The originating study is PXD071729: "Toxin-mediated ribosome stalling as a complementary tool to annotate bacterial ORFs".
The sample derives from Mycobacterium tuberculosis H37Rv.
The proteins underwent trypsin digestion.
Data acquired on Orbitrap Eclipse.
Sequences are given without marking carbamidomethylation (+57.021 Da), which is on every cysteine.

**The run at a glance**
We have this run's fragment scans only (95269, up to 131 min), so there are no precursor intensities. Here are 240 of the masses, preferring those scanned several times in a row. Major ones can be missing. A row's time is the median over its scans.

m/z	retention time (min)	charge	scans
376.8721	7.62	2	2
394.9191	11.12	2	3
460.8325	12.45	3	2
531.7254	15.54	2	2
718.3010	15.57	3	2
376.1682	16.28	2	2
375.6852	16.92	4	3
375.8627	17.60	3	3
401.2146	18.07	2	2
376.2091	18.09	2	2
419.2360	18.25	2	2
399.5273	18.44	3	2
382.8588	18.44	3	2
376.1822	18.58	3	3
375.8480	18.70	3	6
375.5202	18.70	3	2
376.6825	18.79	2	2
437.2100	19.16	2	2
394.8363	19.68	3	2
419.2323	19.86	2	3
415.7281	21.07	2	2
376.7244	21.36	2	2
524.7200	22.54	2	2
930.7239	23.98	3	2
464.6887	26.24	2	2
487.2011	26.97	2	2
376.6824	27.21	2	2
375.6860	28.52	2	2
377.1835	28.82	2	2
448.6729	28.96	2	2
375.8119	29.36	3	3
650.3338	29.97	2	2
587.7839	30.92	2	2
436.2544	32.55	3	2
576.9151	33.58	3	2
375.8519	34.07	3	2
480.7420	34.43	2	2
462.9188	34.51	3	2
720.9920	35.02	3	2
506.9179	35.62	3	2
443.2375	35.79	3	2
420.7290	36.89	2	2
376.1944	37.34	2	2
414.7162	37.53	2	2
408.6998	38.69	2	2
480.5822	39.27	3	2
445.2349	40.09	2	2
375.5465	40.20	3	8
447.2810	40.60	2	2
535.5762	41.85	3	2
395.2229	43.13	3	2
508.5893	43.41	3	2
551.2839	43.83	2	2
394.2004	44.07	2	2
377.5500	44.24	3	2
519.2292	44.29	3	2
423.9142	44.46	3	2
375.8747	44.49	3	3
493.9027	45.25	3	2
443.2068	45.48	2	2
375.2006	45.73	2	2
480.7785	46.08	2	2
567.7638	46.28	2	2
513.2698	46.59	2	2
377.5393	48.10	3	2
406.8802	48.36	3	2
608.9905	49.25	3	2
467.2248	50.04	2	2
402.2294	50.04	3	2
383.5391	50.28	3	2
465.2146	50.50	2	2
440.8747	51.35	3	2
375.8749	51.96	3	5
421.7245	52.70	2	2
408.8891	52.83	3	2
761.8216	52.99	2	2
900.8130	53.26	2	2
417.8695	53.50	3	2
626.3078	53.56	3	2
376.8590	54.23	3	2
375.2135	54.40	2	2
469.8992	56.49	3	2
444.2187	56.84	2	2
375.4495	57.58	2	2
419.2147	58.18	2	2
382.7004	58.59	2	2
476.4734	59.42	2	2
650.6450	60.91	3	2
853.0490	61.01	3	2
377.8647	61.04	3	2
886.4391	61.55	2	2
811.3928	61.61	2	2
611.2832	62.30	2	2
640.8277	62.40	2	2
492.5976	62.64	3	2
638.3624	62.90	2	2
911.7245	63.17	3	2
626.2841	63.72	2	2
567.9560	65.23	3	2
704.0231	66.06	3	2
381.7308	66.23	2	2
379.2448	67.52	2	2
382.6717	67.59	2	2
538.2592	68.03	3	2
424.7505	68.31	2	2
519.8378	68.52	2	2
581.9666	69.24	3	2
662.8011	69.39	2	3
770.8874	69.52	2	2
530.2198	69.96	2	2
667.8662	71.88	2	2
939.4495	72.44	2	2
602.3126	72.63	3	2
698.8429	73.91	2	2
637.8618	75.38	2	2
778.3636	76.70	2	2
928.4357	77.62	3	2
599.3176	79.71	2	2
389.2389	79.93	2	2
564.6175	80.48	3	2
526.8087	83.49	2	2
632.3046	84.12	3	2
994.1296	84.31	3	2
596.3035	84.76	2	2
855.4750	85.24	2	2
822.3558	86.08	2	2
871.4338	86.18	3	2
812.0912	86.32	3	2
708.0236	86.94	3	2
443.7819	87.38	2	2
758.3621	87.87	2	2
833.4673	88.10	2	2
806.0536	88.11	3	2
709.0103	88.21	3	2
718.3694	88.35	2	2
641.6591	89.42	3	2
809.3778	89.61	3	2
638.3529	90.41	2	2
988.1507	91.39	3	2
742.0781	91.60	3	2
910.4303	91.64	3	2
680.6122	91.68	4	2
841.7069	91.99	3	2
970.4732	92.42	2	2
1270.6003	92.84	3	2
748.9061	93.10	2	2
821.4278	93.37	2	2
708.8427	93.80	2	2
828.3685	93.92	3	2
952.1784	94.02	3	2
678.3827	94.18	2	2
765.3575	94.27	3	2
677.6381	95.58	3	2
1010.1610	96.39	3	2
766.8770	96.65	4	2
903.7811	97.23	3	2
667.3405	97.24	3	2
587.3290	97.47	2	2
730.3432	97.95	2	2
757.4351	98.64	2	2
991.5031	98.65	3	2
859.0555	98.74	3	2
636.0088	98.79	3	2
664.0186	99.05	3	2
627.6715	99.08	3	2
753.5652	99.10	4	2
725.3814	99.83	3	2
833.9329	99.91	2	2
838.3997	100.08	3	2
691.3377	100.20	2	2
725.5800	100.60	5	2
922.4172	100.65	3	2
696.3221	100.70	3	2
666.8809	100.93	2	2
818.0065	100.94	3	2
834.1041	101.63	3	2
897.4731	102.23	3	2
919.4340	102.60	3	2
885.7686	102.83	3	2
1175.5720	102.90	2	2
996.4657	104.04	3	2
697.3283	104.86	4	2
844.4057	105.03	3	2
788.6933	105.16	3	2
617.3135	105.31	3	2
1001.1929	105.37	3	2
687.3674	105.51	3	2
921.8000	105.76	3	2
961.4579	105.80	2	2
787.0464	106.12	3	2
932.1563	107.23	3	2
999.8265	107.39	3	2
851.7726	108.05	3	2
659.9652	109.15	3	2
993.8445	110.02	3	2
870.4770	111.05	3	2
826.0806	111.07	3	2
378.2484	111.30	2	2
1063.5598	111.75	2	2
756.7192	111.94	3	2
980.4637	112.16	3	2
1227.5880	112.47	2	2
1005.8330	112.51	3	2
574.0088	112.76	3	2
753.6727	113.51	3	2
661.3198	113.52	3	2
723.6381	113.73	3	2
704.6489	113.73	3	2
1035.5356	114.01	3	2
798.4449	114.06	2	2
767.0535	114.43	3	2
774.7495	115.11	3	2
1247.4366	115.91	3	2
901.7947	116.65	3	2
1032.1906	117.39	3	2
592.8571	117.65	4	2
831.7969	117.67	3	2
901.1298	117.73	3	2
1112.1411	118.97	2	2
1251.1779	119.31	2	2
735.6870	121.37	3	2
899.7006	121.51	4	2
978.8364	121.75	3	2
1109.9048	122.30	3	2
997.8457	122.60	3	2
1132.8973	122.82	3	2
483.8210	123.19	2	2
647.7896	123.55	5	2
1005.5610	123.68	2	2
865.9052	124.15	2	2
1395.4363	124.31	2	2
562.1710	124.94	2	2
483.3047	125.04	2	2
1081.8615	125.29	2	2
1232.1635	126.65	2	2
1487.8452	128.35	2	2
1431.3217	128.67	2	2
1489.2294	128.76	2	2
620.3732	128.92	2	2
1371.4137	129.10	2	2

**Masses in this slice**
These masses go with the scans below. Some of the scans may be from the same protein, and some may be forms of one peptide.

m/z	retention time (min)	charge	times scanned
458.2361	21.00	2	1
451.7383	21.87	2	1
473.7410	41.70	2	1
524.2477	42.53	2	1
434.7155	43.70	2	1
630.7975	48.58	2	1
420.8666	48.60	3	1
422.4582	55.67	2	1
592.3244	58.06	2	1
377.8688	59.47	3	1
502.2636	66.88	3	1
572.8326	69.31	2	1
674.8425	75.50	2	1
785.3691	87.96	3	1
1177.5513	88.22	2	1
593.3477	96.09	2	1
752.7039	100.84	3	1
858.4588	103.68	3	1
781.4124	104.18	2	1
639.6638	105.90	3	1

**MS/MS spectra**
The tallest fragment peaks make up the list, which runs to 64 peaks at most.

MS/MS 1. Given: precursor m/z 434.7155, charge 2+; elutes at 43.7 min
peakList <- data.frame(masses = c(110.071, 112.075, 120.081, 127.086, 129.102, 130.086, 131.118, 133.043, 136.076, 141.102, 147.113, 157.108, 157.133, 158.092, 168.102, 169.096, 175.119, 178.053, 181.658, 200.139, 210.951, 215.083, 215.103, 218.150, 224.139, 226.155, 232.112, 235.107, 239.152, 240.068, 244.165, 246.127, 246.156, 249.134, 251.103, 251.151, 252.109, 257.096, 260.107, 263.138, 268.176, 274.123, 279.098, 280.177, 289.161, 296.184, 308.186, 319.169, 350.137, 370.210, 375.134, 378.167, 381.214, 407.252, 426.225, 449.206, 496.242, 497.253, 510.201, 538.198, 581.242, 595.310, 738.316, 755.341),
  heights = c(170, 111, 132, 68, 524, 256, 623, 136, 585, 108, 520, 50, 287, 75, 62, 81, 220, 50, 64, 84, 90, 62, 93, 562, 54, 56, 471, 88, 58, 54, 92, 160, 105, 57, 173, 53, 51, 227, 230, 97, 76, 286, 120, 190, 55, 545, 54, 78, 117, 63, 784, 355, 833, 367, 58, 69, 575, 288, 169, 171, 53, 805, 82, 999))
Labelled peaks: 147.113 is y1, 218.150 is y2, 381.214 is y3, 496.242 is y4, 595.310 is y5, 755.341 is y6, 274.123 is b2, 129.102 is y1-H2O, 130.086 is y1-NH3, 200.139 is y2-H2O, 738.316 is y6-NH3, 246.127 is a2, 215.103 is internal VD, 232.112 is internal CV-CO, 235.107 is internal YA, 251.103 is internal DY-CO, 260.107 is internal CV, 279.098 is internal DY, 350.137 is internal DYA, 375.134 is internal CVD, 378.167 is internal VDY, 449.206 is internal VDYA, 538.198 is internal CVDY, 133.043 is immonium C(cam), 136.076 is immonium Y
Candidate: LCVDYAK (very strong, 99%)
From: Probable acyl-CoA dehydrogenase FadE21 (fadE21, I6XFA9)

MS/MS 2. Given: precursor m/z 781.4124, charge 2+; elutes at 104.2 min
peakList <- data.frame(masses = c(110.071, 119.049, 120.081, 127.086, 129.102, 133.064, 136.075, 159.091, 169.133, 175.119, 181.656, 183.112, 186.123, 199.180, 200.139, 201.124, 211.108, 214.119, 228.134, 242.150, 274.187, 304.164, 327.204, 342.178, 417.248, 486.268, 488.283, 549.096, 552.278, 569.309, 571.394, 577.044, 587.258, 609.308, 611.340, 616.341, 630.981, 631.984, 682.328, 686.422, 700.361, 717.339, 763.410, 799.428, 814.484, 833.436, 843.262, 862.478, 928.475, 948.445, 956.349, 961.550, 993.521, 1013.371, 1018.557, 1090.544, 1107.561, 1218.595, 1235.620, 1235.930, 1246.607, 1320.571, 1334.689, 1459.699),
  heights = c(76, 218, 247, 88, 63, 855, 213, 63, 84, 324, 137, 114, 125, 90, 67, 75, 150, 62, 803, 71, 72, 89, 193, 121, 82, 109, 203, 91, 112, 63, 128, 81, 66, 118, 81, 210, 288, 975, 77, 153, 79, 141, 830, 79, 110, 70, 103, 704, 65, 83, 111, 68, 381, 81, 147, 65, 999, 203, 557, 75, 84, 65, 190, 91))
Labelled peaks: 175.119 is y1, 304.164 is y2, 417.248 is y3, 488.283 is y4, 616.341 is y5, 763.410 is y6, 862.478 is y7, 993.521 is y8, 1107.561 is y9, 1235.620 is y10, 1334.689 is y11, 228.134 is b2, 327.204 is b3, 569.309 is b5, 1090.544 is y9-NH3, 1218.595 is y10-NH3, 609.308 is y10-H2O^2+, 211.108 is b2-NH3, 552.278 is b5-NH3, 682.328 is b6-H2O, 928.475 is b8-H2O, 200.139 is a2, 186.123 is internal NV-CO, 214.119 is internal NV, 342.178 is internal NVQ, 120.081 is immonium F
Candidate: INVQNMVFQAIER (very strong, 99%)
From: Probable acyl-CoA dehydrogenase FadE21 (fadE21, I6XFA9)

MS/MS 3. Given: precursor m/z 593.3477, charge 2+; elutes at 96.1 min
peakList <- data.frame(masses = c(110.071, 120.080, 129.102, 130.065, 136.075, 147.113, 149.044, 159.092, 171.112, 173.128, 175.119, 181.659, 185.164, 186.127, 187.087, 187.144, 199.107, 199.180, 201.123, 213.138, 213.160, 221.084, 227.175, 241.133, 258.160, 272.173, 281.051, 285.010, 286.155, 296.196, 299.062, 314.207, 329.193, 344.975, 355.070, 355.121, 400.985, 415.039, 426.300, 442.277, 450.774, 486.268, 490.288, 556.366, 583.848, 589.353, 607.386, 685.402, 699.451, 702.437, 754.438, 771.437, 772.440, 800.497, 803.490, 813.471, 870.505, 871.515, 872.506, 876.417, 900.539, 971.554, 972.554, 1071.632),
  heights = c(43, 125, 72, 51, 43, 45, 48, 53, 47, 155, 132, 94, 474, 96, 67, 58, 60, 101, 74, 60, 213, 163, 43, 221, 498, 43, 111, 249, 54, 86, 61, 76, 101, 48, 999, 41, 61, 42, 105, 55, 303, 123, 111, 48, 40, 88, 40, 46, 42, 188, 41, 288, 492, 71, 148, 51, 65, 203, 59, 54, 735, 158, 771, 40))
Labelled peaks: 147.113 is y1, 490.288 is y4, 589.353 is y5, 702.437 is y6, 803.490 is y7, 900.539 is y8, 450.774 is y8^2+, 286.155 is b2, 129.102 is y1-H2O, 258.160 is a2, 159.092 is immonium W
Candidate: WVPTLVTLEK (very strong, 99%)
From: Probable acyl-CoA dehydrogenase FadE21 (fadE21, I6XFA9)
Probable second peptide in the scan: LVTVSELLGPR, 2+, precursor 592.36. Ions: 175.119 is y1, 213.160 is b2, 272.173 is y2, 314.207 is b3, 329.193 is y3, 442.277 is y4, 771.437 is y7, 870.505 is y8, 971.554 is y9

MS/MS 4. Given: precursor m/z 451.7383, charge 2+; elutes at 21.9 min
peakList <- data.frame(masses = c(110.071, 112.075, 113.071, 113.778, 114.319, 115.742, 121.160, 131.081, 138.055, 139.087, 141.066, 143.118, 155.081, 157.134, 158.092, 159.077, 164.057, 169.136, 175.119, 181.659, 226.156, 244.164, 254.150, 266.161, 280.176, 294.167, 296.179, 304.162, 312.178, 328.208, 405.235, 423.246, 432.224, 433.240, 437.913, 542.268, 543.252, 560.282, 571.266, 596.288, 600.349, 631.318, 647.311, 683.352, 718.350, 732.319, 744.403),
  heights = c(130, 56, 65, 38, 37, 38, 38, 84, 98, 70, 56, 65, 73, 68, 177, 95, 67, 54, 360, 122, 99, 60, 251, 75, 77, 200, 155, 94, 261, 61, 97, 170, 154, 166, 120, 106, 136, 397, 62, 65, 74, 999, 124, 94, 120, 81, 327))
Labelled peaks: 175.119 is y1, 304.162 is y2, 432.224 is y3, 560.282 is y4, 631.318 is y5, 744.403 is y6, 159.077 is b2, 158.092 is y1-NH3, 542.268 is y4-H2O, 543.252 is y4-NH3, 141.066 is b2-H2O, 254.150 is b3-H2O, 131.081 is a2, 244.164 is a3
Candidate: GTLAQQER (very strong, 99%)
From: Probable acyl-CoA dehydrogenase FadE21 (fadE21, I6XFA9)

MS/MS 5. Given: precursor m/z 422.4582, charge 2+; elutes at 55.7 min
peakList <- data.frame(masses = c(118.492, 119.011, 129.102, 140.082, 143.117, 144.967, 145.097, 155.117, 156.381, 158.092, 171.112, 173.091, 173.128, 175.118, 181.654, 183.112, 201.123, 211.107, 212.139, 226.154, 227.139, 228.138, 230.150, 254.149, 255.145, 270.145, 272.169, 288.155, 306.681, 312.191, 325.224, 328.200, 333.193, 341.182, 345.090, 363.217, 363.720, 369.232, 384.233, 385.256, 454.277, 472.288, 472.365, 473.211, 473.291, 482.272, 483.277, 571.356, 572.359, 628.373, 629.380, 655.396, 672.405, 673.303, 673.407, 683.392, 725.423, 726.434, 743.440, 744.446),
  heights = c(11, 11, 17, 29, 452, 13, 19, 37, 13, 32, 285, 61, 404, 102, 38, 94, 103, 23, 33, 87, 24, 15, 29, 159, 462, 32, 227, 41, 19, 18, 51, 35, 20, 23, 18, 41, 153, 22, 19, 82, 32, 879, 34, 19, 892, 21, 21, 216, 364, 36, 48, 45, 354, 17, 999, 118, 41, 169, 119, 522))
Labelled peaks: none
Candidate: unidentified
Seems to contain ions of: VATVSLPR, 2+, precursor 421.76. Ions: 171.112 is b2, 175.118 is y1, 385.256 is y3, 472.288 is y4, 571.356 is y5, 672.405 is y6, 743.440 is y7

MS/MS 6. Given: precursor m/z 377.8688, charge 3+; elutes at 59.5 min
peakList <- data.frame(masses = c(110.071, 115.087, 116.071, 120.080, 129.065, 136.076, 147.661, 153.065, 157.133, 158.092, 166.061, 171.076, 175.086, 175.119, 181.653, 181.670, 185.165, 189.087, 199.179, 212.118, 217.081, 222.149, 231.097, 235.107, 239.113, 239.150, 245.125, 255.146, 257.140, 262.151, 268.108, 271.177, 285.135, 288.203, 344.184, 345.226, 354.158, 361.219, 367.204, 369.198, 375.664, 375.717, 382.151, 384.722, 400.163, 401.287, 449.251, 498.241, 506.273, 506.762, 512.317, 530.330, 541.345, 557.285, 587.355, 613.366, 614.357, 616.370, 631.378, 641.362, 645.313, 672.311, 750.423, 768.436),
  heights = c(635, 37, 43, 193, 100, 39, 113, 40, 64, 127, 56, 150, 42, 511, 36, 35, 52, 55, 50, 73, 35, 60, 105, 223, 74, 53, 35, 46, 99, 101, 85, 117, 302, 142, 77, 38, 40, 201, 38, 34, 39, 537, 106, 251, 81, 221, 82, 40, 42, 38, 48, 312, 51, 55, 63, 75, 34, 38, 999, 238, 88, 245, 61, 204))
Labelled peaks: 175.119 is y1, 262.151 is y2, 361.219 is y3, 557.285 is b4, 672.311 is b5, 158.092 is y1-NH3, 245.125 is y2-NH3, 239.150 is b2-NH3, 120.080 is b2-NH3^2+
Candidate: VRWDDVVSR (very strong, 99%)
From: Mycothione reductase (mtr, P9WHH3)
Probable second peptide in the scan: TDFHTEILR, 3+, precursor 377.86. Ions: 217.081 is b2, 288.203 is y2, 401.287 is y3, 530.330 is y4, 631.378 is y5, 768.436 is y6

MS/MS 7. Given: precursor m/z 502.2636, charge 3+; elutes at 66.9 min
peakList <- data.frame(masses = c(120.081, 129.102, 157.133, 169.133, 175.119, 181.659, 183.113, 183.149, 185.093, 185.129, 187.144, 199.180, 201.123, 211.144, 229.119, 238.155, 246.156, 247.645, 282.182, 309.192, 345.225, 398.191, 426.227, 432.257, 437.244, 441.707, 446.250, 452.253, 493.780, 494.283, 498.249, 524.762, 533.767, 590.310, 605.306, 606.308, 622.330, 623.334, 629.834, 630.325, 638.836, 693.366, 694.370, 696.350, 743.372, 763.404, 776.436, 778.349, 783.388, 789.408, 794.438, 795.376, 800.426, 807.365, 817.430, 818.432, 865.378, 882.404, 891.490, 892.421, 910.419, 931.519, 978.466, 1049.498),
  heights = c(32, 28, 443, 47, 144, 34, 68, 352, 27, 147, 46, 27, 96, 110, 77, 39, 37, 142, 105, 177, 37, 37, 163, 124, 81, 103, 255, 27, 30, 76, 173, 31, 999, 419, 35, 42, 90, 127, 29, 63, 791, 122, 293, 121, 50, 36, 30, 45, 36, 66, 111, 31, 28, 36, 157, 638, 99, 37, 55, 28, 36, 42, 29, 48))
Labelled peaks: 175.119 is y1, 494.283 is y3, 247.645 is y3^2+, 795.376 is y6, 398.191 is y6^2+, 882.404 is y7, 441.707 is y7^2+, 498.249 is y8^2+, 533.767 is y9^2+, 590.310 is y10^2+, 638.836 is y11^2+, 426.227 is y11^3+, 696.350 is y12^2+, 229.119 is b2, 778.349 is y6-NH3, 865.378 is y7-NH3, 978.466 is y8-NH3, 1049.498 is y9-NH3, 524.762 is y9-H2O^2+, 629.834 is y11-H2O^2+, 630.325 is y11-NH3^2+, 201.123 is a2, 157.133 is internal IA-CO, 183.149 is internal PI-CO, 185.129 is internal IA, 211.144 is internal PI, 282.182 is internal PIA
Candidate: IDPIALSGEDYRR (very strong, 99%)
From: Mycothione reductase (mtr, P9WHH3)

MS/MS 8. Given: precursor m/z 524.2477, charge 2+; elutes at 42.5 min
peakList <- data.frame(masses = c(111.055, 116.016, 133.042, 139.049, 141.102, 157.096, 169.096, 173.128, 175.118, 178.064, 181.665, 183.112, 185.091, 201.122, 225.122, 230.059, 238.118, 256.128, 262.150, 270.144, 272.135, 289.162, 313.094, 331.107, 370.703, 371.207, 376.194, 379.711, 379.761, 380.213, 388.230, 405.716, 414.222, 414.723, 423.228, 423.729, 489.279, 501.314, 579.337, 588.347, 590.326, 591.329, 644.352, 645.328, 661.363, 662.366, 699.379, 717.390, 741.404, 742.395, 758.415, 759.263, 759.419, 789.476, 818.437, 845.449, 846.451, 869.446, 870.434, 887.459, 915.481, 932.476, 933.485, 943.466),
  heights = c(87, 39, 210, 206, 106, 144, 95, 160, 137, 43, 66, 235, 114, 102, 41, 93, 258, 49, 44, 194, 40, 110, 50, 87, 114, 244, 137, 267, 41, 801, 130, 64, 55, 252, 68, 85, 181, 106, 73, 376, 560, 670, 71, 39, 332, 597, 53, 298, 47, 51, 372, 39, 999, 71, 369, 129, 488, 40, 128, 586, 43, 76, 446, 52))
Labelled peaks: none
Candidate: no confident match
Seems to contain ions of: LSSPATLNSR, 2+, precursor 523.28. Ions: 175.118 is y1, 201.122 is b2, 262.150 is y2, 376.194 is y3, 489.279 is y4, 590.326 is y5, 661.363 is y6, 758.415 is y7, 845.449 is y8, 932.476 is y9

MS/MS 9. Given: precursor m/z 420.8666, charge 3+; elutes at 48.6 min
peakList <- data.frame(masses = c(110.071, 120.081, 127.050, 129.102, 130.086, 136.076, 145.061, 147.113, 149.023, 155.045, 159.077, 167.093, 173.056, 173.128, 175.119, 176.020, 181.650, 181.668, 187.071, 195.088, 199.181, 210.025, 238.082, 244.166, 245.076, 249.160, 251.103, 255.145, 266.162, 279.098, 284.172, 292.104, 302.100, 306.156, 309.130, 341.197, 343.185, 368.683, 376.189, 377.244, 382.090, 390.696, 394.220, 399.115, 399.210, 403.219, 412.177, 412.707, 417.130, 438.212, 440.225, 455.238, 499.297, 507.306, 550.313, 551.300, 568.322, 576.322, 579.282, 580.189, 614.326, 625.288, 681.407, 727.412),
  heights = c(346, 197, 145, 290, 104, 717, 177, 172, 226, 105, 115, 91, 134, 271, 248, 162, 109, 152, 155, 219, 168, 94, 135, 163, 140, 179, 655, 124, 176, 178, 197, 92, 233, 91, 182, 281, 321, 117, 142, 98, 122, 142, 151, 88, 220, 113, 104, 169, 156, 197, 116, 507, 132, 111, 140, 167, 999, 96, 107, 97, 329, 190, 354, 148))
Labelled peaks: 147.113 is y1, 284.172 is y2, 341.197 is y3, 455.238 is y4, 568.322 is y5, 681.407 is y6, 173.056 is b2, 302.100 is b3, 417.130 is b4, 580.189 is b5, 129.102 is y1-H2O, 130.086 is y1-NH3, 266.162 is y2-H2O, 438.212 is y4-NH3, 551.300 is y5-NH3, 155.045 is b2-H2O, 399.115 is b4-H2O, 145.061 is a2, 309.130 is internal NGH, 110.071 is immonium H, 136.076 is immonium Y
Candidate: DGEDYILNGHK (very strong, 99%)
From: Probable acyl-CoA dehydrogenase FadE21 (fadE21, I6XFA9)

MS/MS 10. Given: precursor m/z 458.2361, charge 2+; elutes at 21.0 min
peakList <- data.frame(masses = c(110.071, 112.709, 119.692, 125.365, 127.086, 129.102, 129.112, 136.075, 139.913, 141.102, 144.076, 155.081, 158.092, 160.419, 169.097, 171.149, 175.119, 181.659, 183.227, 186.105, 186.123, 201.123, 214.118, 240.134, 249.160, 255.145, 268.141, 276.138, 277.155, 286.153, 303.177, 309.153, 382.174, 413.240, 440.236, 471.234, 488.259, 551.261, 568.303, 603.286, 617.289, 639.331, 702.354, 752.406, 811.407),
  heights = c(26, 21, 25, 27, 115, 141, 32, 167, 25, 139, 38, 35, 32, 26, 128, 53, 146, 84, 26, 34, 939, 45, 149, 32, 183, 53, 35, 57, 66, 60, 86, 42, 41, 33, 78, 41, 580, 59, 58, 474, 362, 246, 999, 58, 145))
Labelled peaks: 175.119 is y1, 303.177 is y2, 488.259 is y4, 603.286 is y5, 702.354 is y6, 214.118 is b2, 158.092 is y1-NH3, 286.153 is y2-NH3, 471.234 is y4-NH3, 186.123 is a2, 129.112 is immonium R
Candidate: NVVDGQQR (very strong, 99%)
From: Mycothione reductase (mtr, P9WHH3)

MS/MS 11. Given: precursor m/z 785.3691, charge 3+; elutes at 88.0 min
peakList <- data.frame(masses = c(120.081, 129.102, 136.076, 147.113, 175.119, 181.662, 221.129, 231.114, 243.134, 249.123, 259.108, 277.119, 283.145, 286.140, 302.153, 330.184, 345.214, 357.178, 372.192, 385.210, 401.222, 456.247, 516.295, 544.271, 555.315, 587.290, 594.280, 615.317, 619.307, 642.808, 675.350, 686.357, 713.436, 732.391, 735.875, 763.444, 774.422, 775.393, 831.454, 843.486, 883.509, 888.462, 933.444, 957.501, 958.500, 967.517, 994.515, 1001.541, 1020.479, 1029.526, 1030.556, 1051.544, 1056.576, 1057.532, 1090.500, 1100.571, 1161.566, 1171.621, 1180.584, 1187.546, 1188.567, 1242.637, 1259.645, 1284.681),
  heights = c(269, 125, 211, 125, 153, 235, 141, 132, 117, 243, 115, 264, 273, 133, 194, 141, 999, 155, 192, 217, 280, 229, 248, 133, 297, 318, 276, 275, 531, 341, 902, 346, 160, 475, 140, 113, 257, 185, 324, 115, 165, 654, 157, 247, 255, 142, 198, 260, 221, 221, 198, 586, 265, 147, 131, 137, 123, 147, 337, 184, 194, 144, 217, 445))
Labelled peaks: 147.113 is y1, 345.214 is y3, 675.350 is y6, 774.422 is y7, 888.462 is y8, 1001.541 is y9, 129.102 is y1-H2O, 120.081 is immonium F
Candidate: AAICEQGTFGGTCLNVGCIPTK (strong, 90%)
From: Mycothione reductase (mtr, P9WHH3)
Probable second peptide in the scan: EFLEGYVIGQDTAK, 2+, precursor 785.39. Ions: 277.119 is b2, 619.307 is y6, 732.391 is y7, 831.454 is y8, 1051.544 is y10, 1180.584 is y11

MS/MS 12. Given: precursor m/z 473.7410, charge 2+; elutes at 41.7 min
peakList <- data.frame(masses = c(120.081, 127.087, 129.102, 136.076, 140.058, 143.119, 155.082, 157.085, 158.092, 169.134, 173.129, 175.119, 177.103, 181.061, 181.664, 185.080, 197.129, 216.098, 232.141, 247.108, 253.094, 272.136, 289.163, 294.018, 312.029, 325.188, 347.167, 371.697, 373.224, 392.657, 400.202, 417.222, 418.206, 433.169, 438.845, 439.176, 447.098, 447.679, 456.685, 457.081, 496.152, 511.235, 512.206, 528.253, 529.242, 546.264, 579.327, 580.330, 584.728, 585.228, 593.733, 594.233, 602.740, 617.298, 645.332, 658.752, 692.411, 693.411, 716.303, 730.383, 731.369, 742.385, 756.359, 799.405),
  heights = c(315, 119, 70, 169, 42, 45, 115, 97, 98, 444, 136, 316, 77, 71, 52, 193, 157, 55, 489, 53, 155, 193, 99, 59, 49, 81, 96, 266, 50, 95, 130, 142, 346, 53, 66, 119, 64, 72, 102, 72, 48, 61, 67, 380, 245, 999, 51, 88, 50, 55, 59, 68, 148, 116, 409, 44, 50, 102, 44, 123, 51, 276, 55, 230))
Labelled peaks: 175.119 is y1, 232.141 is y2, 347.167 is y3, 418.206 is y4, 546.264 is y5, 645.332 is y6, 742.385 is y7, 371.697 is y7^2+, 799.405 is y8, 158.092 is y1-NH3, 528.253 is y5-H2O, 529.242 is y5-NH3, 177.103 is a2, 127.087 is internal GP-CO, 155.082 is internal GP, 169.134 is internal PV-CO, 197.129 is internal PV, 325.188 is internal PVQ, 120.081 is immonium F
Candidate: FGPVQADGR (very strong, 99%)
From: Mycothione reductase (mtr, P9WHH3)

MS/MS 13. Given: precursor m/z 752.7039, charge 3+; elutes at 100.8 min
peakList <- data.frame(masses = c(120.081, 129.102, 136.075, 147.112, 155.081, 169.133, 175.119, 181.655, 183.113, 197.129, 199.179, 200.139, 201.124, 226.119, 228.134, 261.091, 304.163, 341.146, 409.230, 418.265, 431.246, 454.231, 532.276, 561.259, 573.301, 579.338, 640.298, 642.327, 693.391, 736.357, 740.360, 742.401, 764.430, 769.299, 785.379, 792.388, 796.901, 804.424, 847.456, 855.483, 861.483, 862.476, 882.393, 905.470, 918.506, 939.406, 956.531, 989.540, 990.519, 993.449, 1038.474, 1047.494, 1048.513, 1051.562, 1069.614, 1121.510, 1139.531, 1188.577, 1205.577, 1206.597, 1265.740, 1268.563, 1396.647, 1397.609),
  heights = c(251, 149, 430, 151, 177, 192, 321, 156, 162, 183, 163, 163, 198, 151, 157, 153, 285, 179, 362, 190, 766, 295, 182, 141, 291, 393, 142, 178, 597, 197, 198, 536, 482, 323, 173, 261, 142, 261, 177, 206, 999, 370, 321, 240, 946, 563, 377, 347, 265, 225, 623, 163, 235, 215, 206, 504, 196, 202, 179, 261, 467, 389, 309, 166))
Labelled peaks: 175.119 is y1, 304.163 is y2, 532.276 is y4, 1047.494 is y10, 1205.577 is y12, 261.091 is b2, 136.075 is immonium Y
Candidate: METYDIAIIGTGSGNSILDER as its M+1 isotope (moderate, 65%)
From: Mycothione reductase (mtr, P9WHH3), if the peptide is right

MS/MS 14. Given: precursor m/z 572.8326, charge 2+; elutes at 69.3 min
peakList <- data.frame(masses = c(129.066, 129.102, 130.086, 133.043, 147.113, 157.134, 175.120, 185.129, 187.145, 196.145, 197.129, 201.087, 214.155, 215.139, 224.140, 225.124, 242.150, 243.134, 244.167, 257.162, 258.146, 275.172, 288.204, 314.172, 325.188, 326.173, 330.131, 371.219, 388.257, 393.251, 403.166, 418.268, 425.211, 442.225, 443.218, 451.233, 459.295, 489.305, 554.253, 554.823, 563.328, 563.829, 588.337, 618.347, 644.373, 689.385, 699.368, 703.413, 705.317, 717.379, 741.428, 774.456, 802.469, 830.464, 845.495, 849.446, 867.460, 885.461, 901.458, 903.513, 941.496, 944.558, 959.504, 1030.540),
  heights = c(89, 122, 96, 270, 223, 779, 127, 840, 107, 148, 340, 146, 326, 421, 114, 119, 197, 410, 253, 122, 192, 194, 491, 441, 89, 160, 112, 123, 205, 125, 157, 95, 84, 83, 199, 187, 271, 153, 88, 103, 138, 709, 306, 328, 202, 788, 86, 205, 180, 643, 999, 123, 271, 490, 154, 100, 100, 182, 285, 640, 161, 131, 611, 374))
Labelled peaks: 147.113 is y1, 418.268 is y4, 489.305 is y5, 618.347 is y6, 689.385 is y7, 802.469 is y8, 903.513 is y9, 242.150 is b2, 885.461 is b9, 129.102 is y1-H2O, 130.086 is y1-NH3, 224.140 is b2-H2O, 225.124 is b2-NH3, 325.188 is b3-H2O, 326.173 is b3-NH3, 867.460 is b9-H2O, 214.155 is a2, 563.829 is parent-H2O^2+
Candidate: QLTLAEASAIK (very strong, 99%)
From: Probable acyl-CoA dehydrogenase FadE21 (fadE21, I6XFA9)
Probable second peptide in the scan: LAELEEALQK, 2+, precursor 572.32. Ions: 185.129 is b2, 275.172 is y2, 314.172 is b3, 388.257 is y3, 459.295 is y4, 588.337 is y5, 717.379 is y6, 830.464 is y7, 959.504 is y8, 1030.540 is y9

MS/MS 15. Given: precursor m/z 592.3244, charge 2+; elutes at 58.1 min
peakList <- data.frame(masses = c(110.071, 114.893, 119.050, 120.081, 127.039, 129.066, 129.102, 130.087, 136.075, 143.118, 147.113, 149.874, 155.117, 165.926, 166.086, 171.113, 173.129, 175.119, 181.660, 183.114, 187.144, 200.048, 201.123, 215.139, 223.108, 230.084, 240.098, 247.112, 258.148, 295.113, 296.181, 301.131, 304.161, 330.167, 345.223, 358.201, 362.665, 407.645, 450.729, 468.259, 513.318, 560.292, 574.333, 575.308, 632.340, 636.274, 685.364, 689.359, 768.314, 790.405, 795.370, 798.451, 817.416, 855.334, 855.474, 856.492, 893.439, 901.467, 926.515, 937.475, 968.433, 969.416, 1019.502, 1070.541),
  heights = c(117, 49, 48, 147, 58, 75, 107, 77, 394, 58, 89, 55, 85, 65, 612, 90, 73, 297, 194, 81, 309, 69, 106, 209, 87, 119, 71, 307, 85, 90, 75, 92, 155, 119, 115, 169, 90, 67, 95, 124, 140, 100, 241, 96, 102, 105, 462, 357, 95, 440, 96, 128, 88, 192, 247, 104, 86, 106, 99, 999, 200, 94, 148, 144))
Labelled peaks: 175.119 is y1, 513.318 is y4, 685.364 is y6, 798.451 is y7, 855.474 is y8, 926.515 is y9, 1070.541 is y11, 171.113 is b2, 258.148 is b3, 143.118 is a2
Candidate: LGSAGLGDQPLR (very strong, 99%)
From: RecBCD enzyme subunit RecB (recB, P9WMQ3)

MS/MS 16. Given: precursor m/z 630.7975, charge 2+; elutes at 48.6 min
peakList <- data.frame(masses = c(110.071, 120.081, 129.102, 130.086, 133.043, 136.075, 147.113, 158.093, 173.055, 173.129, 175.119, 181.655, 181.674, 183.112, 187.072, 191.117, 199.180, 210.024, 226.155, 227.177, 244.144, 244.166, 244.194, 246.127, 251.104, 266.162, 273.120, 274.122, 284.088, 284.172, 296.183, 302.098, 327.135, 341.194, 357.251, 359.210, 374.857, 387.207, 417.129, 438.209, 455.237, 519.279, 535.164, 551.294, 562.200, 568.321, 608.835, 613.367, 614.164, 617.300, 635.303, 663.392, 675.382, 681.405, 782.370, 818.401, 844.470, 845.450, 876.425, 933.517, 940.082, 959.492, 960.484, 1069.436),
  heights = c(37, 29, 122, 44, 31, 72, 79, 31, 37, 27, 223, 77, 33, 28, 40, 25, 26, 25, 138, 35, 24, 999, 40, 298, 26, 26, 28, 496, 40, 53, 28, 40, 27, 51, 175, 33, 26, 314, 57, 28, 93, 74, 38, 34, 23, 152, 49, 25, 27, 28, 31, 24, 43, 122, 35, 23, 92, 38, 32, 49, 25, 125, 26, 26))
Same neutral mass as scan 9, at another charge and at about the same time. Recurring here: that scan's b3, b4, y1, y2, y3, y4, y5 and y6.
Labelled peaks: 147.113 is y1, 284.172 is y2, 341.194 is y3, 455.237 is y4, 568.321 is y5, 681.405 is y6, 844.470 is y7, 959.492 is y8, 173.055 is b2, 302.098 is b3, 417.129 is b4, 129.102 is y1-H2O, 130.086 is y1-NH3, 266.162 is y2-H2O, 438.209 is y4-NH3, 551.294 is y5-NH3, 284.088 is b3-H2O, 110.071 is immonium H, 136.075 is immonium Y
Candidate: DGEDYILNGHK (very strong, 99%)
From: Probable acyl-CoA dehydrogenase FadE21 (fadE21, I6XFA9)

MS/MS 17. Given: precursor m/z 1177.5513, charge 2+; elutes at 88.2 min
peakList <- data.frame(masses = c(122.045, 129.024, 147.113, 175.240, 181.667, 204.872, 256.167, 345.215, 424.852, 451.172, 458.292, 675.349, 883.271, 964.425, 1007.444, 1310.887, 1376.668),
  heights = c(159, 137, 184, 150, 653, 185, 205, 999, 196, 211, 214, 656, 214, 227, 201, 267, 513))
Same neutral mass as scan 11, in a different charge state and at about the same time. Recurring here: that scan's y1, y3 and y6.
Labelled peaks: 147.113 is y1, 345.215 is y3, 458.292 is y4, 675.349 is y6, 1376.668 is y13, 256.167 is b3
Candidate: AAICEQGTFGGTCLNVGCIPTK (strong, 90%)
From: Mycothione reductase (mtr, P9WHH3)

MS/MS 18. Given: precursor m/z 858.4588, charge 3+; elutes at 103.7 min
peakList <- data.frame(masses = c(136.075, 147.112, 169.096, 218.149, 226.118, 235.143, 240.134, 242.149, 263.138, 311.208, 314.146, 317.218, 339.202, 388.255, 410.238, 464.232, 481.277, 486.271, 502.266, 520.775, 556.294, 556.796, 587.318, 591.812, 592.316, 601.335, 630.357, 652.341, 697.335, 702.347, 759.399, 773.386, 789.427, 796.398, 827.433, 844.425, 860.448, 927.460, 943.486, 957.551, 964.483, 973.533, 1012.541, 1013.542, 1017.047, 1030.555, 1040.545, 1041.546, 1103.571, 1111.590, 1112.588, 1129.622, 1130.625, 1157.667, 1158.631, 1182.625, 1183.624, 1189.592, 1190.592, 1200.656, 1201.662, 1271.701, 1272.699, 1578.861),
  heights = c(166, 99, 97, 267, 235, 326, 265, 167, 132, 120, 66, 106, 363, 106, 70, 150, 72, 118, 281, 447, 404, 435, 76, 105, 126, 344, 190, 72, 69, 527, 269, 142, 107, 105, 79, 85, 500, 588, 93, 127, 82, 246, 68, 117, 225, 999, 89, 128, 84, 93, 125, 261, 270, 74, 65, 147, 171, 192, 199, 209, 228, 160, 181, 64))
Labelled peaks: 147.112 is y1, 218.149 is y2, 317.218 is y3, 388.255 is y4, 630.357 is y6, 759.399 is y7, 860.448 is y8, 973.533 is y9, 1030.555 is y10, 1129.622 is y11, 1200.656 is y12, 1271.701 is y13, 263.138 is b2, 502.266 is b5, 601.335 is b6, 964.483 is b9, 1189.592 is b11, 1012.541 is y10-H2O, 1112.588 is y11-NH3, 556.796 is y11-NH3^2+, 1183.624 is y12-NH3, 592.316 is y12-NH3^2+, 235.143 is a2, 169.096 is internal PA, 226.118 is internal PQ, 240.134 is internal PAA, 242.149 is internal QI, 314.146 is internal NQA, 339.202 is internal PQI, 410.238 is internal PQIA, 481.277 is internal PQIAA, 486.271 is internal PAAVF, 587.318 is internal PAAVFT, 136.075 is immonium Y, 1130.625 is y11 M+1, 1190.592 is b11 M+1, 1201.662 is y12 M+1, 1272.699 is y13 M+1
Candidate: YVPAAVFTDPQIAAVGLTENQAVAK (very strong, 99%)
From: Mycothione reductase (mtr, P9WHH3)

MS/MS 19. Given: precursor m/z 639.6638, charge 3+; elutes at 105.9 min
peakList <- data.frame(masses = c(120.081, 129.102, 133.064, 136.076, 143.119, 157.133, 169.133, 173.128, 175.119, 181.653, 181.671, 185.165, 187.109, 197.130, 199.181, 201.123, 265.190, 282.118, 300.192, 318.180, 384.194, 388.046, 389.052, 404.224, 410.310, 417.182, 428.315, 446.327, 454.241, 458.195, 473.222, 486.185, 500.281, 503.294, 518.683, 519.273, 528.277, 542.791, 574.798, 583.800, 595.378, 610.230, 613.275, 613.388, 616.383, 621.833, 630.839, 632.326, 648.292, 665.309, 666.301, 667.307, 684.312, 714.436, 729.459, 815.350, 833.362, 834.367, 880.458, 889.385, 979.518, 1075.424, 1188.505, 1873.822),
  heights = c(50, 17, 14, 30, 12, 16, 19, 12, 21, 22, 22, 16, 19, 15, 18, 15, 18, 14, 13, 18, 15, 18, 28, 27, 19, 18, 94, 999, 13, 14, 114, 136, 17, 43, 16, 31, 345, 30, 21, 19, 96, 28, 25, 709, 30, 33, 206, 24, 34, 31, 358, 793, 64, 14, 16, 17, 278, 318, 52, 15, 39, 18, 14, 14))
Labelled peaks: 175.119 is y1, 404.224 is y4, 503.294 is y5, 616.383 is y6, 729.459 is y7, 889.385 is b8, 1075.424 is b10, 1188.505 is b11, 201.123 is a2
Candidate: LDDGCTINADLLLVATGR (strong, 90%)
From: Mycothione reductase (mtr, P9WHH3)

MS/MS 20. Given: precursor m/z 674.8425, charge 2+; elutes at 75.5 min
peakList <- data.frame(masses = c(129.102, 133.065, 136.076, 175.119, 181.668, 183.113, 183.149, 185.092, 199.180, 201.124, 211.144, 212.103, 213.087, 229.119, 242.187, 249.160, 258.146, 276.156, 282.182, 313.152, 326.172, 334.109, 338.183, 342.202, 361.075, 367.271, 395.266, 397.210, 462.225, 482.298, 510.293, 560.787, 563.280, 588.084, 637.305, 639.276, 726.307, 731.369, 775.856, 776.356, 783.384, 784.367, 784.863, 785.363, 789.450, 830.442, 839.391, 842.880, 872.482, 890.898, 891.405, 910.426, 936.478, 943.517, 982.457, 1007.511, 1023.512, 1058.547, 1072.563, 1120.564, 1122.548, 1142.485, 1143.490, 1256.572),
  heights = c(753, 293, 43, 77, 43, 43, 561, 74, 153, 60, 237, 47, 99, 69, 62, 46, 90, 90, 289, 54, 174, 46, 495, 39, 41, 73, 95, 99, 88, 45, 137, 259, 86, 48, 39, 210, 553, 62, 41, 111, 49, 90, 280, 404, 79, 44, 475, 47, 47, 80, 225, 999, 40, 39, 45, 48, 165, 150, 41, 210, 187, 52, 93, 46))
Against scan 7, this peptide measures about 156.10 Da lighter. Shared peaks include scan 7's b2 and y1. Shifted by that mass, divided by the ion's charge: that scan's y3 to 338.183 (y2 here), y6 to 639.276 (y5 here), y7 to 726.307 (y6 here), y11^2+ to 560.787 (y10^2+ here).
Labelled peaks: 175.119 is y1, 338.183 is y2, 639.276 is y5, 726.307 is y6, 839.391 is y7, 910.426 is y8, 1023.512 is y9, 1120.564 is y10, 560.787 is y10^2+, 229.119 is b2, 326.172 is b3, 510.293 is b5, 201.124 is a2, 482.298 is a5, 258.146 is internal LSG, 282.182 is internal PIA, 395.266 is internal PIAL, 397.210 is internal DPIA, 136.076 is immonium Y
Candidate: IDPIALSGEDYR (very strong, 99%)
From: Mycothione reductase (mtr, P9WHH3)
Probable second peptide in the scan: IIDAM[+15.9949]ILTTGER, 2+, precursor 674.86. Ions: 342.202 is b3, 563.280 is y5, 789.450 is y7, 936.478 is y8, 1122.548 is y10

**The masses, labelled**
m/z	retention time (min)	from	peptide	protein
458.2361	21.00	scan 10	NVVDGQQR	mtr
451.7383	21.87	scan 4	GTLAQQER	fadE21
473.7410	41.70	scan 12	FGPVQADGR	mtr
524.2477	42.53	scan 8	not assigned	-
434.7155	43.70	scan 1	LCVDYAK	fadE21
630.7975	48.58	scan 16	DGEDYILNGHK	fadE21
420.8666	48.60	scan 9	DGEDYILNGHK	fadE21
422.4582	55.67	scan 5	not assigned	-
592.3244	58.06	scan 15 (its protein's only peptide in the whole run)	LGSAGLGDQPLR	recB (rests on one peptide)
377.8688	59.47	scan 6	VRWDDVVSR	mtr
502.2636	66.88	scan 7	IDPIALSGEDYRR	mtr
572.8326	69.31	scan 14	QLTLAEASAIK	fadE21
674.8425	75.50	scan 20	IDPIALSGEDYR	mtr
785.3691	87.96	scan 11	AAICEQGTFGGTCLNVGCIPTK	mtr
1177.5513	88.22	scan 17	AAICEQGTFGGTCLNVGCIPTK	mtr
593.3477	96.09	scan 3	WVPTLVTLEK	fadE21
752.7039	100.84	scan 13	METYDIAIIGTGSGNSILDER as its M+1 isotope (uncertain)	mtr, if the peptide is right
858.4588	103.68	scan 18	YVPAAVFTDPQIAAVGLTENQAVAK	mtr
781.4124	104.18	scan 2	INVQNMVFQAIER	fadE21
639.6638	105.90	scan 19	LDDGCTINADLLLVATGR	mtr

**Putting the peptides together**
- Scans 1, 2, 3, 4, 9, 14 and 16: 6 peptides of Probable acyl-CoA dehydrogenase FadE21 (fadE21, I6XFA9). These scans cover residues 120-137, 163-173, 284-290, 317-329 and 335-345 of its 410 residues.
- Scans 6, 7, 10, 11, 12, 17, 18, 19 and 20: 8 peptides of Mycothione reductase (mtr, P9WHH3). These scans cover residues 27-48, 75-83, 88-100, 114-122, 234-241, 249-266 and 344-368 of its 459 residues. Scan 13 may belong here too.